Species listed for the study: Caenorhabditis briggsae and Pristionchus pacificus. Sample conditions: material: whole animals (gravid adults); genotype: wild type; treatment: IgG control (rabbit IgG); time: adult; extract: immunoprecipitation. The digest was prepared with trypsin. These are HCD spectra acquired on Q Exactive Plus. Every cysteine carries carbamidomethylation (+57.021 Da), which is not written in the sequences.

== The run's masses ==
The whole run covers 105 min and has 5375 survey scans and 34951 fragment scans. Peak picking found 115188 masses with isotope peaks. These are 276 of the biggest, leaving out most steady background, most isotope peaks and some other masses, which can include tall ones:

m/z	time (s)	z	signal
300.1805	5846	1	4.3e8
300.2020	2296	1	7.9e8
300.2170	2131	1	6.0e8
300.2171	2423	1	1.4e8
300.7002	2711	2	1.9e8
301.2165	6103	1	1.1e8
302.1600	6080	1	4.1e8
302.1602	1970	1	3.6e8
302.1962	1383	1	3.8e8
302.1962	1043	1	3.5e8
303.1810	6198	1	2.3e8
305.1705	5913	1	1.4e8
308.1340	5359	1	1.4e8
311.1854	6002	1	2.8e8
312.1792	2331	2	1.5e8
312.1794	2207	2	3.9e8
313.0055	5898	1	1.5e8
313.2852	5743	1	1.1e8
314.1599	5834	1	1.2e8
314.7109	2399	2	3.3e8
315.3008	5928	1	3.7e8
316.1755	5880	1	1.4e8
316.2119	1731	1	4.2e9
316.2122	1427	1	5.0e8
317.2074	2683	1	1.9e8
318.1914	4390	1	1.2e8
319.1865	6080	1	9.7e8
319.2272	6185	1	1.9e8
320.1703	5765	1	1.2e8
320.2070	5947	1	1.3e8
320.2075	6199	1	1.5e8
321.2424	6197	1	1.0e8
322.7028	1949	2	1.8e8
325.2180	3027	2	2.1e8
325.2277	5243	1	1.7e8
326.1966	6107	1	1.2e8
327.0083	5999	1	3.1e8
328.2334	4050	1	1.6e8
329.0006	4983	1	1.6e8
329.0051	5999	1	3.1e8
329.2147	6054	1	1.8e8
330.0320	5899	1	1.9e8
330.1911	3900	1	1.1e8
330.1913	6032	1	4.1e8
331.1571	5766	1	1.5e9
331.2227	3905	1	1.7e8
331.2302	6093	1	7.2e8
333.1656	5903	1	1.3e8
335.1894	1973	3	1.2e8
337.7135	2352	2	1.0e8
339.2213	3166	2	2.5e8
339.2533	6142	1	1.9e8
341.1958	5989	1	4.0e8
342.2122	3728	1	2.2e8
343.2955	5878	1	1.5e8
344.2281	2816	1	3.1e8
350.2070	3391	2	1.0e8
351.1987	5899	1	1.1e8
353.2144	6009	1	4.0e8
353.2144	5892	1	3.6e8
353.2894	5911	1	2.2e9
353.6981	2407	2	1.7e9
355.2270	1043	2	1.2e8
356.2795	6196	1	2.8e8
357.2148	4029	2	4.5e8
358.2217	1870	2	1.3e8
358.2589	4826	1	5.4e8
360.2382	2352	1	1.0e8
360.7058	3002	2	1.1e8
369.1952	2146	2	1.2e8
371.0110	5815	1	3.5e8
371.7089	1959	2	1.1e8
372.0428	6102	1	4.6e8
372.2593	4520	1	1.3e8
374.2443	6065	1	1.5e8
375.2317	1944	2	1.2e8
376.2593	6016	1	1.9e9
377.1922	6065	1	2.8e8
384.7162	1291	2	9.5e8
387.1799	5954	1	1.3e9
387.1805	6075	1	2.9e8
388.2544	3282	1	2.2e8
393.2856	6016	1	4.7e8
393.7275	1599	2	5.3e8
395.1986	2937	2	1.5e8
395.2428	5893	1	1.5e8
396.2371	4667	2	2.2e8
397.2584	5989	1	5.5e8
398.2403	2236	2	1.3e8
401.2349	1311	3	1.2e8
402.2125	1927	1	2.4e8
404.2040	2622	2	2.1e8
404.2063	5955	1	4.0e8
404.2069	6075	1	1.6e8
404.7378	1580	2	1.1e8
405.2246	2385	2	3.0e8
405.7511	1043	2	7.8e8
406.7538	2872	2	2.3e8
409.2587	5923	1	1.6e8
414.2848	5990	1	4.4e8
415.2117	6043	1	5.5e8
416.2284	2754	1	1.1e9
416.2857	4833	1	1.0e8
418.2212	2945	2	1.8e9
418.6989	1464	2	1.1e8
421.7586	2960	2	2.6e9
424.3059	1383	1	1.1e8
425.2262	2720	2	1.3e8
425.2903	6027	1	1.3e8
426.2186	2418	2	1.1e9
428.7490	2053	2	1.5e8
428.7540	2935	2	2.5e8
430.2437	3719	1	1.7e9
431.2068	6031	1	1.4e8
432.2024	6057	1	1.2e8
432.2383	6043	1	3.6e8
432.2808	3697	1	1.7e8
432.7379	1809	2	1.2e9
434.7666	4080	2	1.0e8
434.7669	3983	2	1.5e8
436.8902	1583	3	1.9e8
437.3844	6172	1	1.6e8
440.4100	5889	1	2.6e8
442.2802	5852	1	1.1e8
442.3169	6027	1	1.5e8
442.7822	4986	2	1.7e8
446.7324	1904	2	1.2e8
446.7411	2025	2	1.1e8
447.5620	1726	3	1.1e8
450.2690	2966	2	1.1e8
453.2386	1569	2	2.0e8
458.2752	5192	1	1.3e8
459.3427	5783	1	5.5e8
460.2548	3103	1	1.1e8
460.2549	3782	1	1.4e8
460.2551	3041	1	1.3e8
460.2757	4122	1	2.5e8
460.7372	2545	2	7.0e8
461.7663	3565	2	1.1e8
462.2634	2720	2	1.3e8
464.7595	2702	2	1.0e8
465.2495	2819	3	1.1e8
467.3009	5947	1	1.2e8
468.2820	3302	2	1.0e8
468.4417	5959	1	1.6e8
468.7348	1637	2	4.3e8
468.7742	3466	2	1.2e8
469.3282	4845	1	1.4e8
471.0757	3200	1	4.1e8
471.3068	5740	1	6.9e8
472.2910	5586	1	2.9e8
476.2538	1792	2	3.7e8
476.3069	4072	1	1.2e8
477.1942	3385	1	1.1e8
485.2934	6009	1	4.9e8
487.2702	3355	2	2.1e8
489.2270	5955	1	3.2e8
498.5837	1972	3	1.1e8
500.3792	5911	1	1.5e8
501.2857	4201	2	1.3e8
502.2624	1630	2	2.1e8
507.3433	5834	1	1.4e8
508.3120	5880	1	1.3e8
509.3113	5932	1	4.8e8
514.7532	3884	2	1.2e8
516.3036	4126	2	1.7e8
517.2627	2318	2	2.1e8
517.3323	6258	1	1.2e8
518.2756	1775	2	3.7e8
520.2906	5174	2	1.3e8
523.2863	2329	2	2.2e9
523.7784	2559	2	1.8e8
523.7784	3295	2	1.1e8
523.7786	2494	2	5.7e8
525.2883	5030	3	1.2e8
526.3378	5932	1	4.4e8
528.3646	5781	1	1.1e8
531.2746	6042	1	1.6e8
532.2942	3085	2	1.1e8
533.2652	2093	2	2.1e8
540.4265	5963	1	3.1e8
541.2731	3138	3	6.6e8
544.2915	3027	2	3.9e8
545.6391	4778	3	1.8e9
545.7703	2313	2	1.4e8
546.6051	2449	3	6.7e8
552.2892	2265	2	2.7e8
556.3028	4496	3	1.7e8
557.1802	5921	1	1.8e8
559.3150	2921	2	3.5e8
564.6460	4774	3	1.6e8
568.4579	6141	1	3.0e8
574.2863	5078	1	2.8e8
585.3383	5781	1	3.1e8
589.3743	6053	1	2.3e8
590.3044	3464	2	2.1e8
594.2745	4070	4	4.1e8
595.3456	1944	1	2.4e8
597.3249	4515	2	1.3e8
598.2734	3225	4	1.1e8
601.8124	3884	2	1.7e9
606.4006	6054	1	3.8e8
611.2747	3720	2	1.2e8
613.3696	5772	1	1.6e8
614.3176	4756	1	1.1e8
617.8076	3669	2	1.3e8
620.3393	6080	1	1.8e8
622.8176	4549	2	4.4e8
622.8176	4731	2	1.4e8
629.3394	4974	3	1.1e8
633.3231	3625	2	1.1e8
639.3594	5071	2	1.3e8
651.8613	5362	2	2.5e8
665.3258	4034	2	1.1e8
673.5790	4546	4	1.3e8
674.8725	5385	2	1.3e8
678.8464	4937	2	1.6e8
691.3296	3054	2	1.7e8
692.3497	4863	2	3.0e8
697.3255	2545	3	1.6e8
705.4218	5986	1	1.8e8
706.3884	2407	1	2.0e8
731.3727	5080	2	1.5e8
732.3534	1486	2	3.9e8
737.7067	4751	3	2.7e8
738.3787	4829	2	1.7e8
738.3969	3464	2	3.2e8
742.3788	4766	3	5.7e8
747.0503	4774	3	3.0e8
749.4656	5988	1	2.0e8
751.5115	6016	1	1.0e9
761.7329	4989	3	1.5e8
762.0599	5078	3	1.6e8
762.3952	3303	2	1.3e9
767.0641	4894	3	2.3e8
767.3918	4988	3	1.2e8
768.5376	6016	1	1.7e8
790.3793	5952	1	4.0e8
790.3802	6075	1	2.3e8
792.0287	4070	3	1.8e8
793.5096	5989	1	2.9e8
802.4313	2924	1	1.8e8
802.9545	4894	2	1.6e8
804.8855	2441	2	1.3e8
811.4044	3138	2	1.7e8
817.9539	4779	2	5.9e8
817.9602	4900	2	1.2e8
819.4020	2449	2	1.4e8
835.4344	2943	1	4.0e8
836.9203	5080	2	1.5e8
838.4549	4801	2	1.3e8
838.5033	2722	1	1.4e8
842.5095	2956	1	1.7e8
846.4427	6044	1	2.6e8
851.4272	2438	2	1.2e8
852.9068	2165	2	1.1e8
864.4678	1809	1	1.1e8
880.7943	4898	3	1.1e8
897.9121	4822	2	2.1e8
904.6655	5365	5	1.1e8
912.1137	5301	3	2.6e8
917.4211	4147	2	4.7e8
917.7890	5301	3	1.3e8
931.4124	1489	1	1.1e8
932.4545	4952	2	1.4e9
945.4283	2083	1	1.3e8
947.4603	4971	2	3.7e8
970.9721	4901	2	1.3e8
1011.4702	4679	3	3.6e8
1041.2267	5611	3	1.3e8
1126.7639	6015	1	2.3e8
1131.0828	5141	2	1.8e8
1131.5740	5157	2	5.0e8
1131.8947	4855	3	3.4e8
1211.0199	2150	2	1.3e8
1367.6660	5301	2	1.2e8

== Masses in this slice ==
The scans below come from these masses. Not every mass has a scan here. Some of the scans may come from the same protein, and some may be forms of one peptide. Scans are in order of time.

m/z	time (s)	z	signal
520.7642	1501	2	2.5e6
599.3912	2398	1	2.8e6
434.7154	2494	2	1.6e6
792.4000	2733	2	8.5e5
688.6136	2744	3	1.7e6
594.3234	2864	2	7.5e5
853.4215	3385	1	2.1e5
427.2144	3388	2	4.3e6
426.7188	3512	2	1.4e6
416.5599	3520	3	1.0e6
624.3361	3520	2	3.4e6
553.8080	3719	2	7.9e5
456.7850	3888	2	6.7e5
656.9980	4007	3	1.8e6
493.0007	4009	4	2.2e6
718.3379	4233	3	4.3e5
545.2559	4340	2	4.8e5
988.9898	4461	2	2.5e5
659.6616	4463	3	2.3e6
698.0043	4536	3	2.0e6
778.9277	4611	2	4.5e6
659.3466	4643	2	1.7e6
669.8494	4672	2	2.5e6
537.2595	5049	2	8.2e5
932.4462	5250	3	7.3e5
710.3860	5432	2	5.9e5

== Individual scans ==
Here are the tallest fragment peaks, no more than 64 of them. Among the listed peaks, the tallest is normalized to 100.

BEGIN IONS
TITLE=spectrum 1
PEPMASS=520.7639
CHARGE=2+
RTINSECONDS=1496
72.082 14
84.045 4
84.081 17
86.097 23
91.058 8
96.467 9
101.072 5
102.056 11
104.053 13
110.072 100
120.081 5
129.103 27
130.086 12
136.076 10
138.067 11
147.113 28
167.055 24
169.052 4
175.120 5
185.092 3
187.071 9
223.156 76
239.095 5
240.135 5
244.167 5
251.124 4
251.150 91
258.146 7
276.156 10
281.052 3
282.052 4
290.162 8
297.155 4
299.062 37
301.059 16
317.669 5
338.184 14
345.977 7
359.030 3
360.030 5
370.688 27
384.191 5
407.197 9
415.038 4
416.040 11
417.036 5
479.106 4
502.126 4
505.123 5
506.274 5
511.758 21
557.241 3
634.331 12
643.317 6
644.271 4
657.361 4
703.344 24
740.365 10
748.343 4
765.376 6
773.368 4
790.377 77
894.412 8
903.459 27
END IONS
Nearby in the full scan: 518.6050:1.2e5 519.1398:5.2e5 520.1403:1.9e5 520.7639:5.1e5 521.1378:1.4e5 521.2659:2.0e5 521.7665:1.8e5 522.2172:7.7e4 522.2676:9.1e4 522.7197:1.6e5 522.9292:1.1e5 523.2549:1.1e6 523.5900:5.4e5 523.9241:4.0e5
Putative peptide: HLSPAQMEK - secure
Assigned peaks:
- Imm-H, 110.072
- b2, 251.150
- y7, 790.377
- a2, 223.156
- y1, 147.113
- y8, 903.459
- y1-18, 129.103
- y6, 703.344
- Imm-L/I, 86.097
- precursor-18^2+, 511.758
- Imm-K-17, 84.081
- b3, 338.184
- Imm-M, 104.053
- b6, 634.331
- y1-17, 130.086
- Imm-E, 102.056
- y2, 276.156
- y3, 407.197
- b8, 894.412
- y2-18, 258.146
- b7, 765.376
- Imm-Q, 101.072
- b6^2+, 317.669
- int. SPAQ, 384.191
- b5, 506.274
- int. PAQ, 297.155
- Imm-E-18, 84.045
- b7-17, 748.343
- int. PAQME, 557.241
- int. SP, 185.092

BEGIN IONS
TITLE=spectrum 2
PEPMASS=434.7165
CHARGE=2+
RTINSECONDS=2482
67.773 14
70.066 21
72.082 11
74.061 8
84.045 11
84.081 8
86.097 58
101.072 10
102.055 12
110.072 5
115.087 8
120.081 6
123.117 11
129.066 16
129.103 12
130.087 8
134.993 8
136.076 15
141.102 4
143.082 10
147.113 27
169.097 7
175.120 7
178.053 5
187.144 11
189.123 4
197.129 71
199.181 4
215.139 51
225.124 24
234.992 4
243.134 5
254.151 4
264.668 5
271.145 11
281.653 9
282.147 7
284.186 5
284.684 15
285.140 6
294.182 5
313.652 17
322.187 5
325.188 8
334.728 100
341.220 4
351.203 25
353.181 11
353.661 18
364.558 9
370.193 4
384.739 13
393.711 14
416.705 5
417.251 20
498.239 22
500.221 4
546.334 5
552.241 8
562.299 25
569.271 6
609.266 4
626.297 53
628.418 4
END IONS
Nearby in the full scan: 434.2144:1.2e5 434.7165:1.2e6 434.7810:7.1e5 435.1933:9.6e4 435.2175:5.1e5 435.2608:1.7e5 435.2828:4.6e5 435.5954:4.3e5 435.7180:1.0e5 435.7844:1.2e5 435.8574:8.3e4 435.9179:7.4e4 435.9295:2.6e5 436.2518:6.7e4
Putative peptide: ELGAM(+15.99)GFK - secure
Assigned peaks:
- Imm-L/I, 86.097
- y6, 626.297
- a2, 215.139
- y1, 147.113
- y6-64, 562.299
- y3, 351.203
- b2-18, 225.124
- y4, 498.239
- y6^2+, 313.652
- y1-18, 129.103
- a1, 102.055
- Imm-E-18, 84.045
- b4-18, 353.181
- y6-64^2+, 281.653
- Imm-K-17, 84.081
- y1-17, 130.087
- b3-18, 282.147
- y5, 569.271
- y5^2+, 285.140
- Imm-F, 120.081
- b2, 243.134
- y2, 294.182
- y7^2+, 370.193
- y6-17, 609.266
- b5-18, 500.221

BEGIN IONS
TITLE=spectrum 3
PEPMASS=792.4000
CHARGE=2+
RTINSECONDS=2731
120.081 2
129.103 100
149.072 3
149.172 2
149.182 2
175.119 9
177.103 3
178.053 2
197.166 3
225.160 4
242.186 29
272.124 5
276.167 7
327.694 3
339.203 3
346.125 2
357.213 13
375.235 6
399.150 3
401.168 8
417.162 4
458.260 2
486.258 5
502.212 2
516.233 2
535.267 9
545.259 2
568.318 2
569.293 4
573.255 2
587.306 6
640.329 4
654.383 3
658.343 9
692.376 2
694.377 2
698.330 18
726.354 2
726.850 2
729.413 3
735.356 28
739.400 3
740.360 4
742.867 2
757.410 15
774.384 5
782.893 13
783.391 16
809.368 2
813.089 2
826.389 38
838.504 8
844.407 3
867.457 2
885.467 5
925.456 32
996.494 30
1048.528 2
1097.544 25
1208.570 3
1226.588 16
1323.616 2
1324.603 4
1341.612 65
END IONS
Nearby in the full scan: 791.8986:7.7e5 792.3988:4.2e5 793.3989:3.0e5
Putative peptide: LKDETAVQYCVTR selected as M+1 - secure
Assigned peaks:
- y11, 1341.612
- y6, 826.389
- y7, 925.456
- y8, 996.494
- b2, 242.186
- y12^2+, 735.356
- y9, 1097.544
- y5, 698.330
- precursor-17^2+, 783.391
- y10, 1226.588
- b7, 757.410
- b3, 357.213
- precursor-18^2+, 782.893
- b6, 658.343
- y1, 175.119
- y4, 535.267
- y2, 276.167
- y3, 375.235
- b5, 587.306
- b8, 885.467
- b4, 486.258
- b2-17, 225.160
- b6-18, 640.329
- b5-18, 569.293
- int. DETA, 417.162
- b7-18, 739.400
- a7, 729.413
- b3-18, 339.203
- b10, 1208.570
- y12-17^2+, 726.850
- y12-18^2+, 726.354
- b9, 1048.528
- y6-17, 809.368
- int. DET, 346.125
- a4, 458.260
- b8-18, 867.457

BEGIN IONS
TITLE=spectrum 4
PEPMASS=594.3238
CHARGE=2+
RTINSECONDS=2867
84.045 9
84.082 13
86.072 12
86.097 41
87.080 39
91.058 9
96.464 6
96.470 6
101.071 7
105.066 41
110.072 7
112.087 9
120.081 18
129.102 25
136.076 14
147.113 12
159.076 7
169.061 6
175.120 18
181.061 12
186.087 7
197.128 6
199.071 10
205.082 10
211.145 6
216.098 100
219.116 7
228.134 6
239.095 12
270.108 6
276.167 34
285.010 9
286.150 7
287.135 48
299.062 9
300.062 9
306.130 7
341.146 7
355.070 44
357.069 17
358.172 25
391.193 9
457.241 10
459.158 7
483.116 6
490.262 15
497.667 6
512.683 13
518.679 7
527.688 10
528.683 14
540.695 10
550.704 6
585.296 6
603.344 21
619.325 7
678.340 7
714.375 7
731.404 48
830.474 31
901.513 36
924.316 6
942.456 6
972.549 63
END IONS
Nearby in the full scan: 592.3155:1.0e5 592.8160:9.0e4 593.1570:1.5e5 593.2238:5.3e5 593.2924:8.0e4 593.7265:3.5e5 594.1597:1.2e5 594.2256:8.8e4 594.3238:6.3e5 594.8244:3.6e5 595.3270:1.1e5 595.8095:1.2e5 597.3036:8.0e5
Putative peptide: SQAAVQIVDTR - secure
Assigned peaks:
- b2, 216.098
- y9, 972.549
- b3, 287.135
- y6, 731.404
- Imm-L/I, 86.097
- y8, 901.513
- y2, 276.167
- y7, 830.474
- b4, 358.172
- y5, 603.344
- y1, 175.120
- y4, 490.262
- b5, 457.241
- b2-17, 199.071
- y3, 391.193
- Imm-R-17, 112.087
- Imm-Q-17, 84.045
- b4-17, 341.146
- y6-17, 714.375
- Imm-Q, 101.071
- int. VQ, 228.134
- b3-17, 270.108
- b6, 585.296

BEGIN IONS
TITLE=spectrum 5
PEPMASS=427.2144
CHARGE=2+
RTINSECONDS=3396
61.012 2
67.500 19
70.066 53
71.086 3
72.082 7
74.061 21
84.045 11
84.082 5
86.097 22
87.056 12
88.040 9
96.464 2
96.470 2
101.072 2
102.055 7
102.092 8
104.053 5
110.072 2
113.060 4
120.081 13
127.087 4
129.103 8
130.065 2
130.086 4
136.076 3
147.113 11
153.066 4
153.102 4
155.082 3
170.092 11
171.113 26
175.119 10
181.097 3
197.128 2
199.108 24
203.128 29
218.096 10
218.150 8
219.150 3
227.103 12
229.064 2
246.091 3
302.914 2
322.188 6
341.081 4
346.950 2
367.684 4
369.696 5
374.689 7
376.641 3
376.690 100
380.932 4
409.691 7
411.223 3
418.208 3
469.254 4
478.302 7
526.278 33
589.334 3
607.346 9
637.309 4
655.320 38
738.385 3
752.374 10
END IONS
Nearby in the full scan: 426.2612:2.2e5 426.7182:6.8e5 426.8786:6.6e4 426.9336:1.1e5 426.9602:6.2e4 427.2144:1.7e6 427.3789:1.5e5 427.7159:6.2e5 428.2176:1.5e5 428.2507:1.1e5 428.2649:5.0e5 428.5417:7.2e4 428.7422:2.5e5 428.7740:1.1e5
Putative peptide: TPEGFFR - secure
Assigned peaks:
- y6^2+, 376.690
- Imm-P, 70.066
- y5, 655.320
- y4, 526.278
- a2, 171.113
- b2, 199.108
- a1, 74.061
- Imm-F, 120.081
- int. PE, 227.103
- Imm-E-18, 84.045
- y1, 175.119
- y6, 752.374
- Imm-E, 102.055
- y2, 322.188
- y5-18, 637.309
- y6-18^2+, 367.684
- y3, 469.254
- precursor-18^2+, 418.208
- b2-18, 181.097

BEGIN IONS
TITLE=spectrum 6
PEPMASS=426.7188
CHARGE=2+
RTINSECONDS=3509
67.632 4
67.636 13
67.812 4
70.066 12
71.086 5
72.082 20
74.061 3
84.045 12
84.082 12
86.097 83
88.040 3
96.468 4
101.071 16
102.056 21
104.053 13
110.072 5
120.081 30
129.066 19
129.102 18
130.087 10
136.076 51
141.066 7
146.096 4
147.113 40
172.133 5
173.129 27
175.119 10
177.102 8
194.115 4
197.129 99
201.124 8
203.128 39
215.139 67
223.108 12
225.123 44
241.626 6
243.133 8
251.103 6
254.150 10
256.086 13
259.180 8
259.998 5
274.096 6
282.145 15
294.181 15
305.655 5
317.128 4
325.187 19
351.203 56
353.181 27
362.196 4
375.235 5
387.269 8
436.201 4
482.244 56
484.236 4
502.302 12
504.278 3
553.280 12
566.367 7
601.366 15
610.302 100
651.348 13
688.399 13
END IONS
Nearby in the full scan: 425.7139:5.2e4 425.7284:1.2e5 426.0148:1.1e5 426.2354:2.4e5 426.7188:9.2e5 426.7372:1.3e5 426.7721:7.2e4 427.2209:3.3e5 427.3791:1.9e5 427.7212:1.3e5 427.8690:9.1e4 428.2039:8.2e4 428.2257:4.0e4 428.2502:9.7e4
Against scan 2, this peptide measures about 16.00 Da lighter. Recurring here: scan 2's b2, y1, y2 and y3. Shifted by that mass, divided by the ion's charge: that scan's y4 to 482.244, y5 to 553.280, y6 to 610.302, y6^2+ to 305.655, y7^2+ to 362.196.
Putative peptide: ELGAMGFK - secure
Assigned peaks:
- y6, 610.302
- Imm-L/I, 86.097
- a2, 215.139
- y3, 351.203
- y4, 482.244
- b2-18, 225.123
- y1, 147.113
- Imm-F, 120.081
- b4-18, 353.181
- a1, 102.056
- int. GA, 129.066
- y1-18, 129.102
- int. GA-28, 101.071
- b3-18, 282.145
- y2, 294.181
- Imm-M, 104.053
- Imm-K-17, 84.082
- Imm-E-18, 84.045
- y5, 553.280
- y1-17, 130.087
- b2, 243.133
- y4^2+, 241.626
- y6^2+, 305.655
- int. GAMG, 317.128
- y7^2+, 362.196

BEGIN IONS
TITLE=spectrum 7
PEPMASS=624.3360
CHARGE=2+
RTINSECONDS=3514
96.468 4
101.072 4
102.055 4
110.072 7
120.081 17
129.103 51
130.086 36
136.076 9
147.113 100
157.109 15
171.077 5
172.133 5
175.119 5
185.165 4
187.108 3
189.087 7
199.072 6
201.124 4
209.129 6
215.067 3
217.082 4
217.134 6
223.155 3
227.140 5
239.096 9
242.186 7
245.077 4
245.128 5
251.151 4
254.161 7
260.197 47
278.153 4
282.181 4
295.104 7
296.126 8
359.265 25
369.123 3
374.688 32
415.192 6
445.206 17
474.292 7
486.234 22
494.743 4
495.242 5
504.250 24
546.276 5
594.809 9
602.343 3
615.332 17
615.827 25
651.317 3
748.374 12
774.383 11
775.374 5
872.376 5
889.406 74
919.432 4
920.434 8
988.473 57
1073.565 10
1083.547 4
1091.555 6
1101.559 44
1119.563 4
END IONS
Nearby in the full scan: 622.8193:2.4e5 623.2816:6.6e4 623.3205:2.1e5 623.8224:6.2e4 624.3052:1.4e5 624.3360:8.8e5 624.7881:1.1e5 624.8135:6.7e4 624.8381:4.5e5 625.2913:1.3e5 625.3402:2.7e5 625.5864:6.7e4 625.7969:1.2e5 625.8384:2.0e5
Putative peptide: RPYEVEDVLK - secure
Assigned peaks:
- y1, 147.113
- b7, 889.406
- b8, 988.473
- y1-18, 129.103
- y2, 260.197
- b9, 1101.559
- y1-17, 130.086
- precursor-17^2+, 615.827
- y3, 359.265
- precursor-18^2+, 615.332
- b7^2+, 445.206
- b6, 774.383
- a9, 1073.565
- Imm-Y, 136.076
- y2-18, 242.186
- y4, 474.292
- b2, 254.161
- y9, 1091.555
- b7-17, 872.376
- int. ED, 245.077
- b9-18, 1083.547
- int. ED-28, 217.082
- Imm-E, 102.055
- b8^2+, 494.743

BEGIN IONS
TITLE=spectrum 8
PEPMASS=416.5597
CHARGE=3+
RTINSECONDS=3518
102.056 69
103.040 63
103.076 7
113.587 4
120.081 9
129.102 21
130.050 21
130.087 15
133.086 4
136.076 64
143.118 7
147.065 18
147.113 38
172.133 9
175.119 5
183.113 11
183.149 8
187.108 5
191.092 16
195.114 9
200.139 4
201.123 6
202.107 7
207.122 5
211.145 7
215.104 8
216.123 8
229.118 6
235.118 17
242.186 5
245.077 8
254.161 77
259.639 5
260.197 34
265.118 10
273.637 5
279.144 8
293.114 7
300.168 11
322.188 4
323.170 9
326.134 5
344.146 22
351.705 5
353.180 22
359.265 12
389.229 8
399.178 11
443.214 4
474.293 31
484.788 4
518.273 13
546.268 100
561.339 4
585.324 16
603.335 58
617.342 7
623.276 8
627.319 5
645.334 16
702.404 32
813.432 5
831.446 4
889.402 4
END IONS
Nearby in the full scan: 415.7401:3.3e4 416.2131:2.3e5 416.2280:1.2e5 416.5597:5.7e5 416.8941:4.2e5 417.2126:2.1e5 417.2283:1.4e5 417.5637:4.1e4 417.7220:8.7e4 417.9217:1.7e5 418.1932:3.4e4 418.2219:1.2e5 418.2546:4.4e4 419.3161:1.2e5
Same neutral mass as scan 7, in a different charge state and at about the same time. The peaks in common include that scan's b2, b7, y1, y2, y3 and y4.
Putative peptide: RPYEVEDVLK - secure
Assigned peaks:
- b4, 546.268
- b2, 254.161
- Imm-E, 102.056
- Imm-Y, 136.076
- y5, 603.335
- y1, 147.113
- y2, 260.197
- y6, 702.404
- y4, 474.293
- int. VED, 344.146
- y1-18, 129.102
- b5, 645.334
- y5-18, 585.324
- y1-17, 130.087
- a4, 518.273
- y3, 359.265
- int. YE-28, 265.118
- b5^2+, 323.170
- int. ED, 245.077
- a3, 389.229
- int. DV, 215.104
- int. YE, 293.114
- a5, 617.342
- int. EV-28, 201.123
- int. EV, 229.118
- b4^2+, 273.637
- y7-18, 813.432
- y6^2+, 351.705
- int. VED-18, 326.134
- int. DV-28, 187.108
- y2-18, 242.186
- b5-18, 627.319
- b7, 889.402
- y7, 831.446
- int. VEDV, 443.214

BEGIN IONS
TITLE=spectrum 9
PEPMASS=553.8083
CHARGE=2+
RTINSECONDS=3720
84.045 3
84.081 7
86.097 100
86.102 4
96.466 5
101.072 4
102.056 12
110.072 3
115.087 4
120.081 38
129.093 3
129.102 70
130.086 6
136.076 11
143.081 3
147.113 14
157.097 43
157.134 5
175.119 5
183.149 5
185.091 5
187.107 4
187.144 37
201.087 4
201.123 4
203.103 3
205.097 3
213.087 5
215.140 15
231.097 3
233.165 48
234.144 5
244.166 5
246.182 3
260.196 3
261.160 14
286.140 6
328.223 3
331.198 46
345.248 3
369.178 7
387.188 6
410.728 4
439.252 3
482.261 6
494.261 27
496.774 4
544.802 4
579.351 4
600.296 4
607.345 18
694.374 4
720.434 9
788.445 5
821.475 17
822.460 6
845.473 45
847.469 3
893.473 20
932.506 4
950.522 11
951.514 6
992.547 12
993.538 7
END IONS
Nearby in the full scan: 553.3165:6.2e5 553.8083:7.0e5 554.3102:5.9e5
Putative peptide: GVETIIYPSK - secure
Assigned peaks:
- Imm-L/I, 86.097
- a2, 129.102
- y3, 331.198
- b2, 157.097
- int. TI-28, 187.144
- y4, 494.261
- y5, 607.345
- y7, 821.475
- int. TI, 215.140
- y1, 147.113
- Imm-E, 102.056
- Imm-Y, 136.076
- y8, 950.522
- y6, 720.434
- Imm-K-17, 84.081
- b4-18, 369.178
- y1-17, 130.086
- b4, 387.188
- b5-18, 482.261
- b3, 286.140
- int. PS, 185.091
- int. ET-18, 213.087
- y2, 234.144
- precursor-18^2+, 544.802
- y8-18, 932.506
- Imm-E-18, 84.045
- int. ET-28, 203.103
- int. TII, 328.223
- int. ET, 231.097

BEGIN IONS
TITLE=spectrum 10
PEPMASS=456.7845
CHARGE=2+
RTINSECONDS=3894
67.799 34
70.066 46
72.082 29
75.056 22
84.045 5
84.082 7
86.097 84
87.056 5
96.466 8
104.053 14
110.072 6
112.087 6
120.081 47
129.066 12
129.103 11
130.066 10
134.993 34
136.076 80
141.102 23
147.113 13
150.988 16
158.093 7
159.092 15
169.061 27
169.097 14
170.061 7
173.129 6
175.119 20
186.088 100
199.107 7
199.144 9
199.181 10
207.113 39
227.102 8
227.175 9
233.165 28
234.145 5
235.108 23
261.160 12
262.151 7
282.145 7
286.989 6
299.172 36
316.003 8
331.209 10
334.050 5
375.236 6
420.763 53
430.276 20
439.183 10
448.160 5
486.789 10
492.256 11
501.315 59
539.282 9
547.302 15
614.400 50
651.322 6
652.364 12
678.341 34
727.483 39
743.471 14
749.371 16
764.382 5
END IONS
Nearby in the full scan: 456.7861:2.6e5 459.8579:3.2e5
Putative peptide: GQLLAVVGR - probable
Assigned peaks:
- b2, 186.088
- Imm-L/I, 86.097
- y5, 501.315
- y6, 614.400
- y7, 727.483
- b3, 299.172
- Imm-V, 72.082
- b2-17, 169.061
- y4, 430.276
- y1, 175.119
- y3, 331.209
- b3-17, 282.145
- a2, 158.093
- Imm-R-17, 112.087
- Imm-Q-17, 84.045

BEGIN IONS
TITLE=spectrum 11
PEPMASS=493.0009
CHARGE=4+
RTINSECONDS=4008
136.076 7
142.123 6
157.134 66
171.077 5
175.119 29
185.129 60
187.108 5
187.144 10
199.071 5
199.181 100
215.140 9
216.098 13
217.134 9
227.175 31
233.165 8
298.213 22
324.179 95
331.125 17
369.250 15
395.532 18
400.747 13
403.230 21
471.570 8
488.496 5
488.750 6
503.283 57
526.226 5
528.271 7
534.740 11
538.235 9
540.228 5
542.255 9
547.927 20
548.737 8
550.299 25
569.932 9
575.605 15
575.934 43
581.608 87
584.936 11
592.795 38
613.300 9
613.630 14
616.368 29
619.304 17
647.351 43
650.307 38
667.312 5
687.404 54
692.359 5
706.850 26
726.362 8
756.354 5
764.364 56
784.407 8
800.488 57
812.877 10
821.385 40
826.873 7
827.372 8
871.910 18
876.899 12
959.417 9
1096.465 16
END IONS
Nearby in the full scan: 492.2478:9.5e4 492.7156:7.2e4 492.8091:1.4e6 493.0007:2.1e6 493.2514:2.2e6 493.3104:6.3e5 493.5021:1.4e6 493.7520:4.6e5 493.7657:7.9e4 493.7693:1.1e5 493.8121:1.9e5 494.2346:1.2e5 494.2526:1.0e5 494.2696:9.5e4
Putative peptide: LLTNDIDERDHPFIDR - secure
Assigned peaks:
- a2, 199.181
- y5^2+, 324.179
- y14^3+, 581.608
- y12^2+, 764.364
- y5, 647.351
- y13^2+, 821.385
- y9^2+, 592.795
- y10^2+, 650.307
- b2, 227.175
- y1, 175.119
- y11^2+, 706.850
- y4, 550.299
- y3, 403.230
- y13^3+, 547.927
- y9^3+, 395.532
- y14^2+, 871.910
- int. TND, 331.125
- y15^3+, 619.304
- int. TN, 216.098
- y13-17^2+, 812.877
- int. LT-28, 187.144
- int. LT, 215.140
- int. ERDH, 538.235
- y11^3+, 471.570
- y6, 784.407
- y8^2+, 528.271
- precursor-18^4+ M+1, 488.750
- precursor-18^4+, 488.496
Likely co-fragmented peptide: AIIAIPSATK (2+), giving b2 185.129, b3 298.213, b4 369.250, y5 503.283, y6 616.368, y7 687.404, y8 800.488

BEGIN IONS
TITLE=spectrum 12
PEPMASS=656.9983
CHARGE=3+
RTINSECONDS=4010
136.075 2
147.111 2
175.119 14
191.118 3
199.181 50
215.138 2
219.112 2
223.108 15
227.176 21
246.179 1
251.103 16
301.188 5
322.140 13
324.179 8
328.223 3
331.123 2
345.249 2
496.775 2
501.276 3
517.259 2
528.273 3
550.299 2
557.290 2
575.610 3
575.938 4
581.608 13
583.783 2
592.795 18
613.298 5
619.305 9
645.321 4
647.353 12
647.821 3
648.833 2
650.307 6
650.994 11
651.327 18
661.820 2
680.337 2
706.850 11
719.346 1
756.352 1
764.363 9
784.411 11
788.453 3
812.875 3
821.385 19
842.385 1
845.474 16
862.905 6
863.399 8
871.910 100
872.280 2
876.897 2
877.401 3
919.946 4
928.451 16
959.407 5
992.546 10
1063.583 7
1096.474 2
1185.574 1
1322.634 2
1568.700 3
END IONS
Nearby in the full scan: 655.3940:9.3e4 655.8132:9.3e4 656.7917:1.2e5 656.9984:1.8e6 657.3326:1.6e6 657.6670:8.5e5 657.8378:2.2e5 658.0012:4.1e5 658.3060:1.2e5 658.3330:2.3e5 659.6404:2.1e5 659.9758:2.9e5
The same neutral mass as scan 11, in a different charge state and at about the same time. The peaks in common include scan 11's y9^2+, y10^2+, y11^2+, y12^2+, y13^2+, y14^2+, y14^3+ and y15^3+.
Putative peptide: LLTNDIDERDHPFIDR - secure
Assigned peaks:
- y14^2+, 871.910
- a2, 199.181
- b2, 227.176
- y13^2+, 821.385
- precursor-17^3+, 651.327
- y9^2+, 592.795
- y15^2+, 928.451
- y1, 175.119
- y14^3+, 581.608
- y5, 647.353
- precursor-18^3+, 650.994
- y11^2+, 706.850
- y6, 784.411
- y12^2+, 764.363
- y15^3+, 619.305
- y14-17^2+, 863.399
- y5^2+, 324.179
- y10^2+, 650.307
- y14-18^2+, 862.905
- y15-17^2+, 919.946
- b3, 328.223
- y8^2+, 528.273
- y13-17^2+, 812.875
- y4, 550.299
- b11^2+, 661.820
- y9-18^2+, 583.783
- int. LT, 215.138
- b11, 1322.634
- int. TND, 331.123
- b5, 557.290
- b10, 1185.574

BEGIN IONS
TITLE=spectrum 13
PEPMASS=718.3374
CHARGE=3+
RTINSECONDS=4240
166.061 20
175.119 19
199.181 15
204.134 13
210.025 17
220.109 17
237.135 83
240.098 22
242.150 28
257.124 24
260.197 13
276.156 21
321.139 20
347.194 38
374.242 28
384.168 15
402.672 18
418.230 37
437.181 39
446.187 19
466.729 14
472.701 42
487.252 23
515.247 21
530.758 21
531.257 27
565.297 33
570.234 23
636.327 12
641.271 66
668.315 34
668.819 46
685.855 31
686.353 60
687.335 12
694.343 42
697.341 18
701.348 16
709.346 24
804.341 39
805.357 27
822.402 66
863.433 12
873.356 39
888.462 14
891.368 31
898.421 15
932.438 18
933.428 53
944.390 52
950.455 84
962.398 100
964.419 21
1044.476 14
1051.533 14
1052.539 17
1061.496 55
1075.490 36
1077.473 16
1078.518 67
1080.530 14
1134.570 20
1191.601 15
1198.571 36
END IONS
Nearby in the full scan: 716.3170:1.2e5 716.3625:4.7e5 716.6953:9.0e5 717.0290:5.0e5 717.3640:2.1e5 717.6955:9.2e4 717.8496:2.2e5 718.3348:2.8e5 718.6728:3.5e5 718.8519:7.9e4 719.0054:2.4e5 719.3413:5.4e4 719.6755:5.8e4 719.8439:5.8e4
Putative peptide: DHGM(+15.99)LAYSALQQQEFAAEK - secure
Assigned peaks:
- b9, 962.398
- y8, 950.455
- y9, 1078.518
- y7, 822.402
- b6, 641.271
- y9-17, 1061.496
- y8-17, 933.428
- b9-18, 944.390
- b9-18^2+, 472.701
- y6, 694.343
- b7, 804.341
- b8-18^2+, 437.181
- b8-18, 873.356
- y3, 347.194
- y4, 418.230
- b10, 1075.490
- y5, 565.297
- b8, 891.368
- int. LQ, 242.150
- y9-18^2+ M+1, 531.257
- int. QQ, 257.124
- b5, 570.234
- y9-18^2+, 530.758
- y2, 276.156
- b6^2+, 321.139
- b8^2+, 446.187
- y8-18, 932.438
- b7^2+, 402.672
- y10, 1191.601
- y8-18^2+, 466.729

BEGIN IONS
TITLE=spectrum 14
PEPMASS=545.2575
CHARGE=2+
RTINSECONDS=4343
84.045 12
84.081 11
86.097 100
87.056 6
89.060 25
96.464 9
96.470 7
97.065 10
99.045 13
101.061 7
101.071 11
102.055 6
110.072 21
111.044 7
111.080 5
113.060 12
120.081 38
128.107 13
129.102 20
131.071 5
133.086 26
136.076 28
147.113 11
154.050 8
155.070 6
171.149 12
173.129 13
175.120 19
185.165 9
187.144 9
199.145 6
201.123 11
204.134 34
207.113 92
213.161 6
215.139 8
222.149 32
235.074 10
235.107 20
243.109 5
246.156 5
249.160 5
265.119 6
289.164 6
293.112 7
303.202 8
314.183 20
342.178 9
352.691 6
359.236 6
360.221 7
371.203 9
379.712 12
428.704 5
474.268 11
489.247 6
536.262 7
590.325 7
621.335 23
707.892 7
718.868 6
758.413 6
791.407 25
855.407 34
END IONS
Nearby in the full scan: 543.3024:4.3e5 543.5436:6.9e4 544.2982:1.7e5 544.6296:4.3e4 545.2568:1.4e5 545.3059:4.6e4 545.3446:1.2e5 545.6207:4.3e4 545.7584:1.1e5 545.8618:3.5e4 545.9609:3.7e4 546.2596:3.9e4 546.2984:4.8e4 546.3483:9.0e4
Putative peptide: SFSM(+15.99)FDLAR - secure
Assigned peaks:
- Imm-L/I, 86.097
- a2, 207.113
- Imm-F, 120.081
- y7, 855.407
- y7-64, 791.407
- y5, 621.335
- b2, 235.107
- y1, 175.120
- y4, 474.268
- y3, 359.236
- y2, 246.156

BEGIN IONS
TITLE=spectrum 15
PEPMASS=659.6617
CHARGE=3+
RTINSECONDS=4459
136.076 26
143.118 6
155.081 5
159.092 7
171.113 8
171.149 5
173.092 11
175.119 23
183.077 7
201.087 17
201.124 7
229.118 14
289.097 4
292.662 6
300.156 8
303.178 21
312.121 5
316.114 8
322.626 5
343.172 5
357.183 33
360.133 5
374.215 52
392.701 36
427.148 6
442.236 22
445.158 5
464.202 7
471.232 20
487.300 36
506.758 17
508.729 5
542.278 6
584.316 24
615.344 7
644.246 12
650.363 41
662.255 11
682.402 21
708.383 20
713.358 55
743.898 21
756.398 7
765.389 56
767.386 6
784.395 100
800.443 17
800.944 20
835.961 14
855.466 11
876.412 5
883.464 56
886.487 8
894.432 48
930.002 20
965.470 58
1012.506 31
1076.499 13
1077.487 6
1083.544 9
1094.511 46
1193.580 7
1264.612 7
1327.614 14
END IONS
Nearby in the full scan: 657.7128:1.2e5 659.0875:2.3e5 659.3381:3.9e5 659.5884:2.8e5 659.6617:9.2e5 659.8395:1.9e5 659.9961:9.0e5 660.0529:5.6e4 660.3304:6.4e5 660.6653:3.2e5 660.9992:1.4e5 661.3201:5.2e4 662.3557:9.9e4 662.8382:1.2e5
Putative peptide: RADQIEAVEAEDYLAQR - secure
Assigned peaks:
- b7, 784.395
- y8, 965.470
- y6, 765.389
- b8, 883.464
- b6, 713.358
- y3, 374.215
- y7, 894.432
- y9, 1094.511
- y5, 650.363
- b7^2+, 392.701
- y4, 487.300
- b6^2+, 357.183
- b9, 1012.506
- Imm-Y, 136.076
- b5, 584.316
- y1, 175.119
- b8^2+, 442.236
- y2, 303.178
- b4, 471.232
- int. EA, 201.087
- b9^2+, 506.758
- int. VE, 229.118
- b12, 1327.614
- y9-18, 1076.499
- int. EA-28, 173.092
- a8, 855.466
- b10, 1083.544
- int. AV, 171.113
- int. AED, 316.114
- int. EAV, 300.156
- int. EA-18, 183.077
- int. VE-28, 201.124
- y11, 1264.612
- y10, 1193.580
- a7, 756.398
- y9-17, 1077.487
- b5^2+, 292.662
- b10^2+, 542.278
- int. AV-28, 143.118
- int. EAED, 445.158
- b3, 343.172

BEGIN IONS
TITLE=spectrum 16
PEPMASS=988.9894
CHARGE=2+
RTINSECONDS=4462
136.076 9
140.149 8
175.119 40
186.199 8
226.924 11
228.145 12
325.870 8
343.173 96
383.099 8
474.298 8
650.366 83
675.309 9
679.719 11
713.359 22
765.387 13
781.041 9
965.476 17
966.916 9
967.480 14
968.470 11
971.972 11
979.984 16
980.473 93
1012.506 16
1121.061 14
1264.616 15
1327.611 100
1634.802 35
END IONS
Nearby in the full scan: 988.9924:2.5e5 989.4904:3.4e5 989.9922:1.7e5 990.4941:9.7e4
Same neutral mass as scan 15, at another charge and at about the same time. Shared peaks include scan 15's b6, b9, b12, y1, y5, y6, y8 and y11.
Putative peptide: RADQIEAVEAEDYLAQR - probable
Assigned peaks:
- b12, 1327.611
- b3, 343.173
- precursor-17^2+, 980.473
- y5, 650.366
- y1, 175.119
- y14, 1634.802
- b6, 713.359
- y8, 965.476
- precursor-18^2+, 979.984
- b9, 1012.506
- y11, 1264.616
- y6, 765.387
- b2, 228.145
- Imm-Y, 136.076

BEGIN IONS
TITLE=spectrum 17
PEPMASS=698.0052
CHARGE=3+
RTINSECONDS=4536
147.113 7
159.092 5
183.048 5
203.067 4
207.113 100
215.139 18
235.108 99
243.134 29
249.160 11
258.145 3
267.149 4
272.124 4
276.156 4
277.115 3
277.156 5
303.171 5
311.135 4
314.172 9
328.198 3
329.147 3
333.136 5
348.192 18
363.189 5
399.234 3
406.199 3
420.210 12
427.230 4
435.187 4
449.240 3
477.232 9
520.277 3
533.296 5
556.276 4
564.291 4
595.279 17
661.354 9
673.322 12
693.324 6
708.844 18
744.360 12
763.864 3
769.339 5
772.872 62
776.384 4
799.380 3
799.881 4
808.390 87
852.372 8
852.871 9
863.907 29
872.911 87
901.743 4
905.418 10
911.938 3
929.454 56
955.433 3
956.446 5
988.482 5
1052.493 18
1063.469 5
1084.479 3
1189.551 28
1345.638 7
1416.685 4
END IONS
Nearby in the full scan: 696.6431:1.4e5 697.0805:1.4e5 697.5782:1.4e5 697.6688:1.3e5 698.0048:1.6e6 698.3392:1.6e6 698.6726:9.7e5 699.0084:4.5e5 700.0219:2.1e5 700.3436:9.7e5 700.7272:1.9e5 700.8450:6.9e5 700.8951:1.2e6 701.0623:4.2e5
Putative peptide: AYIEAGAAGVHFEDQLGSEK - secure
Assigned peaks:
- a2, 207.113
- b2, 235.108
- y17^2+, 872.911
- y16^2+, 808.390
- y15^2+, 772.872
- y18^2+, 929.454
- int. IE, 243.134
- y17-18^2+, 863.907
- y10, 1189.551
- b3, 348.192
- y9, 1052.493
- int. IE-28, 215.139
- y13^2+, 708.844
- y10^2+, 595.279
- y12^2+, 673.322
- y14^2+, 744.360
- y4, 420.210
- int. YI-28, 249.160
- y8, 905.418
- b4, 477.232
- y6, 661.354
- int. IEA, 314.172
- y12, 1345.638
- y1, 147.113
- y3, 363.189
- int. YI, 277.156
- y5, 533.296
- y2, 276.156
- y13, 1416.685
- y7, 776.384
- y5^2+, 267.149
- y16-17^2+, 799.881
- y15-18^2+, 763.864
- int. EAGA, 329.147
- int. YIE, 406.199
- y16-18^2+, 799.380
- y2-18, 258.145
- a4, 449.240

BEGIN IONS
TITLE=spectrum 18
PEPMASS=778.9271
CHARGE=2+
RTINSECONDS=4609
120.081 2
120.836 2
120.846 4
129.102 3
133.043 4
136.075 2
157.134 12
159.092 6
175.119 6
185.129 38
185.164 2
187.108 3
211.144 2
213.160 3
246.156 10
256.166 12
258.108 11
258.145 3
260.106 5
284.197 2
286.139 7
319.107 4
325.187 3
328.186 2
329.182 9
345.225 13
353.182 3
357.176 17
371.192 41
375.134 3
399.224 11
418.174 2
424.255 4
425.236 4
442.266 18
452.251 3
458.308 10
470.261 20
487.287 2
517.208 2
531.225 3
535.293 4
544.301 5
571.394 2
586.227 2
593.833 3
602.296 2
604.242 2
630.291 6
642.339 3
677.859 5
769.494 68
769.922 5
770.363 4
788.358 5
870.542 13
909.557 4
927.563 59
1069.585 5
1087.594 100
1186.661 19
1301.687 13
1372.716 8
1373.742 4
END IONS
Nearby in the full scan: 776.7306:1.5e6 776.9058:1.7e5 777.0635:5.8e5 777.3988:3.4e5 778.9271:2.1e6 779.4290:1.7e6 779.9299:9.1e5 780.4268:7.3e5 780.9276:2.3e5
Putative peptide: LAADVCGTPTIIVAR - secure
Assigned peaks:
- y10, 1087.594
- y7, 769.494
- y9, 927.563
- b4, 371.192
- b2, 185.129
- b5, 470.261
- y11, 1186.661
- a5, 442.266
- int. AADV, 357.176
- y3, 345.225
- y8, 870.542
- y12, 1301.687
- a2, 157.134
- b3, 256.166
- int. AAD, 258.108
- y4, 458.308
- y2, 246.156
- y13, 1372.716
- int. ADV, 286.139
- y1, 175.119
- b6, 630.291
- int. VC, 260.106
- y10^2+, 544.301
- y10-18, 1069.585
- precursor-18^2+, 769.922
- b8, 788.358
- y13-18^2+, 677.859
- y9-18, 909.557
- Imm-C(cam), 133.043
- int. CGT, 319.107
- y10-18^2+, 535.293
- int. IV, 213.160
- b5-18, 452.251
- y11^2+, 593.833
- b4-18, 353.182
- y12-18^2+, 642.339
- int. DVC, 375.134
- int. VCGT, 418.174
- a6, 602.296
- int. IV-28, 185.164
- y5, 571.394
- int. IVA, 284.197

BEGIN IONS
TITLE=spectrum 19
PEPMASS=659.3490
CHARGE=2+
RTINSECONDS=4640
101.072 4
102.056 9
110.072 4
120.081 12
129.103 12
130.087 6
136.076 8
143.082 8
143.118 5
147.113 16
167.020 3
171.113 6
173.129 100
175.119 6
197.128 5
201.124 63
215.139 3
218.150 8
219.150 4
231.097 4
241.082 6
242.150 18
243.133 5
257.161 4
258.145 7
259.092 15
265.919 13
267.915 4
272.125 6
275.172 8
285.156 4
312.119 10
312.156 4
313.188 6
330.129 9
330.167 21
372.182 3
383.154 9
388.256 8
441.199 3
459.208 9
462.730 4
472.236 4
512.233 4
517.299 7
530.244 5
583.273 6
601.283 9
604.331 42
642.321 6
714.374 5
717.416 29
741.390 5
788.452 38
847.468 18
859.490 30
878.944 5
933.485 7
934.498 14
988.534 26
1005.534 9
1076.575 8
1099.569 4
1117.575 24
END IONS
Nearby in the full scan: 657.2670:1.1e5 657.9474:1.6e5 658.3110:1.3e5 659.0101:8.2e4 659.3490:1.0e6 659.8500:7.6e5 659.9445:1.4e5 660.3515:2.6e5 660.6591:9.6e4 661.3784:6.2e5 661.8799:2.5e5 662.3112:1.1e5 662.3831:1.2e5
Putative peptide: SLEEAAISELQK - secure
Assigned peaks:
- a2, 173.129
- b2, 201.124
- y5, 604.331
- y7, 788.452
- y8, 859.490
- y6, 717.416
- y9, 988.534
- y10, 1117.575
- b3, 330.167
- int. LQ, 242.150
- y1, 147.113
- int. EE, 259.092
- y1-18, 129.103
- int. EEA-18, 312.119
- int. EEA, 330.129
- b6, 601.283
- Imm-E, 102.056
- b4, 459.208
- y2, 275.172
- int. AA, 143.082
- y3, 388.256
- y4, 517.299
- y2-17, 258.145
- y1-17, 130.087
- int. EAA, 272.125
- int. EE-18, 241.082
- b6-18, 583.273
- int. LE, 243.133
- b7, 714.374
- b5, 530.244
- int. EE-28, 231.097
- y2-18, 257.161
- y10-18, 1099.569
- b5-18, 512.233
- Imm-Q, 101.072
- b3-18, 312.156
- b4-18, 441.199
- int. LE-28, 215.139

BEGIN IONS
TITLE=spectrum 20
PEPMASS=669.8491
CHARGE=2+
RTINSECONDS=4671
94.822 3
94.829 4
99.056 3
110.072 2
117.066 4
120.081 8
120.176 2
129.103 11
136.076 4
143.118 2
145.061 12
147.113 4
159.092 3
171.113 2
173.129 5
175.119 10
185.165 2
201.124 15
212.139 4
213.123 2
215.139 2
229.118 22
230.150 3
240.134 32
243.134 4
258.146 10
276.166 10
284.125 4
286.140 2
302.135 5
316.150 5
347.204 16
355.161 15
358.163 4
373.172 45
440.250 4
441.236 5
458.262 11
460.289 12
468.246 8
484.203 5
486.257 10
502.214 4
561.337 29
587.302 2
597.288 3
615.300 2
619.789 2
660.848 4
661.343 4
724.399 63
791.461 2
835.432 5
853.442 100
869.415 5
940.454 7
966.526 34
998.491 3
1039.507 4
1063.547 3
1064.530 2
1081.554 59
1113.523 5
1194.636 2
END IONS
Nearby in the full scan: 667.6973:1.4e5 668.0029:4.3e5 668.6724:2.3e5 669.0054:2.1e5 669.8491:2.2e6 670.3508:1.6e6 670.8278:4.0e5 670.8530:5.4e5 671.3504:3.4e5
Putative peptide: GSIDIEYTLATR - secure
Assigned peaks:
- y7, 853.442
- y6, 724.399
- y9, 1081.554
- b4, 373.172
- y8, 966.526
- b3-18, 240.134
- y5, 561.337
- int. ID, 229.118
- y3, 347.204
- int. SI, 201.124
- b4-18, 355.161
- y4, 460.289
- b2, 145.061
- a5, 458.262
- y1, 175.119
- b5, 486.257
- b3, 258.146
- y2, 276.166
- b5-18, 468.246
- int. SI-28, 173.129
- y7-18, 835.432
- int. SID, 316.150
- a2, 117.066
- int. IE, 243.134
- int. DIE, 358.163
- precursor-17^2+, 661.343
- precursor-18^2+, 660.848
- Imm-Y, 136.076
- a3, 230.150
- b6-18, 597.288
- b6, 615.300
- y10, 1194.636
- int. TL, 215.139
- a6, 587.302
- y9-17, 1064.530

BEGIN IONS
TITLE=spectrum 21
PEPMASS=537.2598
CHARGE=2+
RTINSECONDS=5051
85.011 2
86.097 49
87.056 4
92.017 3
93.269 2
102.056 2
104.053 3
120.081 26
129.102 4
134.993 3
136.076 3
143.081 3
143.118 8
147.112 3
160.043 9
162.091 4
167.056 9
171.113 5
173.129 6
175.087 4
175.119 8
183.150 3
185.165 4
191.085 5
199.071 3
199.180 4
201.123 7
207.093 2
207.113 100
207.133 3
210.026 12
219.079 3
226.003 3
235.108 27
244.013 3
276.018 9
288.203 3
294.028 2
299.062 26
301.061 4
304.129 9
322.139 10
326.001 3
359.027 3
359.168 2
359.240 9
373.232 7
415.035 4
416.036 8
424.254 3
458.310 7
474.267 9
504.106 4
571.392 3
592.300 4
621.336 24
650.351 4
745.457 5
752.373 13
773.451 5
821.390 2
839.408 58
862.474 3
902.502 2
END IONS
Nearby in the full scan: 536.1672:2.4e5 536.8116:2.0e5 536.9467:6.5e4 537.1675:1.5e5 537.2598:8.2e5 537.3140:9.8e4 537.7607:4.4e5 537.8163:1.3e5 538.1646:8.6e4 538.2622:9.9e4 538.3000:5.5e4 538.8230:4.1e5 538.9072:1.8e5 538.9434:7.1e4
Relative to scan 14, the neutral mass is about 16.00 Da lighter. The peaks in common include that scan's b2, y1, y3, y4 and y5. Moved by the same mass: scan 14's y7 to 839.408.
Putative peptide: SFSMFDLAR - secure
Assigned peaks:
- a2, 207.113
- y7, 839.408
- Imm-L/I, 86.097
- b2, 235.108
- Imm-F, 120.081
- y5, 621.336
- y6, 752.373
- b3, 322.139
- y4, 474.267
- y3, 359.240
- b3-18, 304.129
- y1, 175.119
- int. SM-28, 191.085
- int. SM, 219.079
- Imm-M, 104.053
- y7-18, 821.390

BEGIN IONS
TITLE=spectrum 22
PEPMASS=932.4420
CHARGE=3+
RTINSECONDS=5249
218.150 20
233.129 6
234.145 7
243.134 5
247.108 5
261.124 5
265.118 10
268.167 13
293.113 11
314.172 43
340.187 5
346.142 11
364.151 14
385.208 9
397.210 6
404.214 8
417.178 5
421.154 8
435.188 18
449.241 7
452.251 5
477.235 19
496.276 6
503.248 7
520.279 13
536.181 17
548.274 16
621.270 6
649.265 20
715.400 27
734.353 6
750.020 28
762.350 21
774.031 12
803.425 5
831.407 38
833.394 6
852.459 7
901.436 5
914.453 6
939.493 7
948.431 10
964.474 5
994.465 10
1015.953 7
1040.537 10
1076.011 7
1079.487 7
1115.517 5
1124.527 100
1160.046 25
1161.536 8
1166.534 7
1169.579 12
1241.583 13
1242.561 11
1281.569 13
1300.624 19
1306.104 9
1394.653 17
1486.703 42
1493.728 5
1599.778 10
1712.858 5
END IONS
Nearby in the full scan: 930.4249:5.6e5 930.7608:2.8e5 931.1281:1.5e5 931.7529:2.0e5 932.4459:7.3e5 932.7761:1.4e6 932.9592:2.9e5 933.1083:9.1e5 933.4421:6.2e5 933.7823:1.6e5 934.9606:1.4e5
Putative peptide: AIEYAPYCDLIWMETSHPTIADAK - secure
Assigned peaks:
- y19^2+, 1124.527
- b3, 314.172
- y13, 1486.703
- y7, 715.400
- y20^2+, 1160.046
- int. PYCDLI, 762.350
- y2, 218.150
- int. PYCDL, 649.265
- y12, 1300.624
- b4, 477.235
- int. PYCD, 536.181
- b5, 548.274
- int. EYA, 364.151
- a5, 520.279
- y21^2+, 1241.583
- y11, 1169.579
- int. EY, 293.113
- int. EYA-18, 346.142
- int. EY-28, 265.118
- y10, 1040.537
- y14, 1599.778
- y17^2+, 994.465
- y22^2+, 1306.104
- y4, 404.214
- int. PYC, 421.154
- a4, 449.241
- y8, 852.459
- y9, 939.493
- int. PY-28, 233.129
- y16^2+, 914.453
- int. PY, 261.124
- y19-18^2+, 1115.517
- int. IE, 243.134
- y15, 1712.858

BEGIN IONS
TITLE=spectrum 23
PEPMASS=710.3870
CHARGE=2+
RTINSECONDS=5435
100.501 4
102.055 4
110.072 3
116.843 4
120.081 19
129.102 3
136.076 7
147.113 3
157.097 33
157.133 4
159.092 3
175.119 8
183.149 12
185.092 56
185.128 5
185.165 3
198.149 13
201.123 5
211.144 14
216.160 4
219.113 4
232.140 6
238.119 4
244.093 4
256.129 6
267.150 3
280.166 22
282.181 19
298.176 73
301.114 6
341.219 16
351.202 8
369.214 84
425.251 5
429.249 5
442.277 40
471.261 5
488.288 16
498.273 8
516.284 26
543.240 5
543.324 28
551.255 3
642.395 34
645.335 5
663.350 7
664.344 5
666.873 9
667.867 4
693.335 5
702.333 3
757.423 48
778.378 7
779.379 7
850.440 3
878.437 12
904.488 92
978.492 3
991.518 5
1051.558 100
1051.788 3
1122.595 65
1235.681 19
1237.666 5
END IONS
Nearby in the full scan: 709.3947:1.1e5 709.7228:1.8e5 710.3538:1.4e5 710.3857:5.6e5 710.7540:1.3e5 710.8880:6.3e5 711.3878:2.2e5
Putative peptide: SPLAFFDVTPLGR - secure
Assigned peaks:
- y9, 1051.558
- y8, 904.488
- b4, 369.214
- b3, 298.176
- y10, 1122.595
- b2, 185.092
- y7, 757.423
- y4, 442.277
- y6, 642.395
- a2, 157.097
- y5, 543.324
- b5, 516.284
- b3-18, 280.166
- y11, 1235.681
- Imm-F, 120.081
- int. PLA, 282.181
- a5, 488.288
- a4, 341.219
- int. PL, 211.144
- int. PL-28, 183.149
- y12^2+, 666.873
- y1, 175.119
- b5-18, 498.273
- b4-18, 351.202
- b6, 663.350
- b7 M+1, 779.379
- b7, 778.378
- y2, 232.140
- int. LA, 185.128
- int. PLAF, 429.249
- y4-17, 425.251
- b6-18, 645.335
- int. VT, 201.123
- int. LA-28, 157.133
- int. AF, 219.113
- b9, 978.492

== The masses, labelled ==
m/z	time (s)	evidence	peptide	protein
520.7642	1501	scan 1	HLSPAQMEK	Malate synthase (A0A8R1YA72)
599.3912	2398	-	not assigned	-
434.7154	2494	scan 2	ELGAM(+15.99)GFK	Malate synthase (A0A8R1YA72)
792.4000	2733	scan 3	LKDETAVQYCVTR selected as M+1	Malate synthase (A0A8R1YA72)
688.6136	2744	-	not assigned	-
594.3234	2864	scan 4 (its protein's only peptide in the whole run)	SQAAVQIVDTR	Uncharacterized protein (A0A8R1Z480) (rests on one peptide)
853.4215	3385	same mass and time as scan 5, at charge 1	TPEGFFR	Malate synthase (A0A8R1YA72)
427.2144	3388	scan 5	TPEGFFR	Malate synthase (A0A8R1YA72)
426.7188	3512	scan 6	ELGAMGFK	Malate synthase (A0A8R1YA72)
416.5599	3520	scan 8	RPYEVEDVLK	Malate synthase (A0A8R1YA72)
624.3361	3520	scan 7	RPYEVEDVLK	Malate synthase (A0A8R1YA72)
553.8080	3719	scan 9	GVETIIYPSK	Uncharacterized protein (A0A8R1V4L7)
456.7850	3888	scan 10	GQLLAVVGR	ABC-type glutathione-S-conjugate transporter (A0A2A6B4V1)
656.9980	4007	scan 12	LLTNDIDERDHPFIDR	Malate synthase (A0A8R1YA72)
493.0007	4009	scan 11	LLTNDIDERDHPFIDR	Malate synthase (A0A8R1YA72)
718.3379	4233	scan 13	DHGM(+15.99)LAYSALQQQEFAAEK	Malate synthase (A0A8R1YA72)
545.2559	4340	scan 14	SFSM(+15.99)FDLAR	Malate synthase (A0A8R1YA72)
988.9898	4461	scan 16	RADQIEAVEAEDYLAQR	Malate synthase (A0A8R1YA72)
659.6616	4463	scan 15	RADQIEAVEAEDYLAQR	Malate synthase (A0A8R1YA72)
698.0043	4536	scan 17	AYIEAGAAGVHFEDQLGSEK	Malate synthase (A0A8R1YA72)
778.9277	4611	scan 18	LAADVCGTPTIIVAR	Malate synthase (A0A8R1YA72)
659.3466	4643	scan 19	SLEEAAISELQK	Uncharacterized protein (A0A8R1V4L7)
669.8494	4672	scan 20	GSIDIEYTLATR	Malate synthase (A0A8R1YA72)
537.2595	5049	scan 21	SFSMFDLAR	Malate synthase (A0A8R1YA72)
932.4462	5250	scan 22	AIEYAPYCDLIWMETSHPTIADAK	Malate synthase (A0A8R1YA72)
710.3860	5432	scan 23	SPLAFFDVTPLGR	ABC-type glutathione-S-conjugate transporter (A0A2A6B4V1)

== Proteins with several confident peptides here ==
- Scans 1, 2, 3, 5, 6, 7, 8, 11, 12, 13, 14, 15, 16, 17, 18, 20, 21 and 22: 13 peptides of Malate synthase (WBGene00094831, A0A8R1YA72, Pristionchus pacificus). These scans cover residues 26-35, 38-49, 128-144, 170-189, 214-228, 236-251, 256-299, 327-335, 339-346, 359-367 and 371-389 of its 969 residues.
- Scans 9 and 19: 2 peptides of Uncharacterized protein (WBGene00304610, A0A8R1V4L7, Pristionchus pacificus). These scans cover residues 60-71 and 260-269 of its 399 residues.
- Scans 10 and 23: 2 peptides of ABC-type glutathione-S-conjugate transporter (WBGene00096460, A0A2A6B4V1, Pristionchus pacificus). These scans cover residues 859-867 and 1250-1262 of its 1725 residues.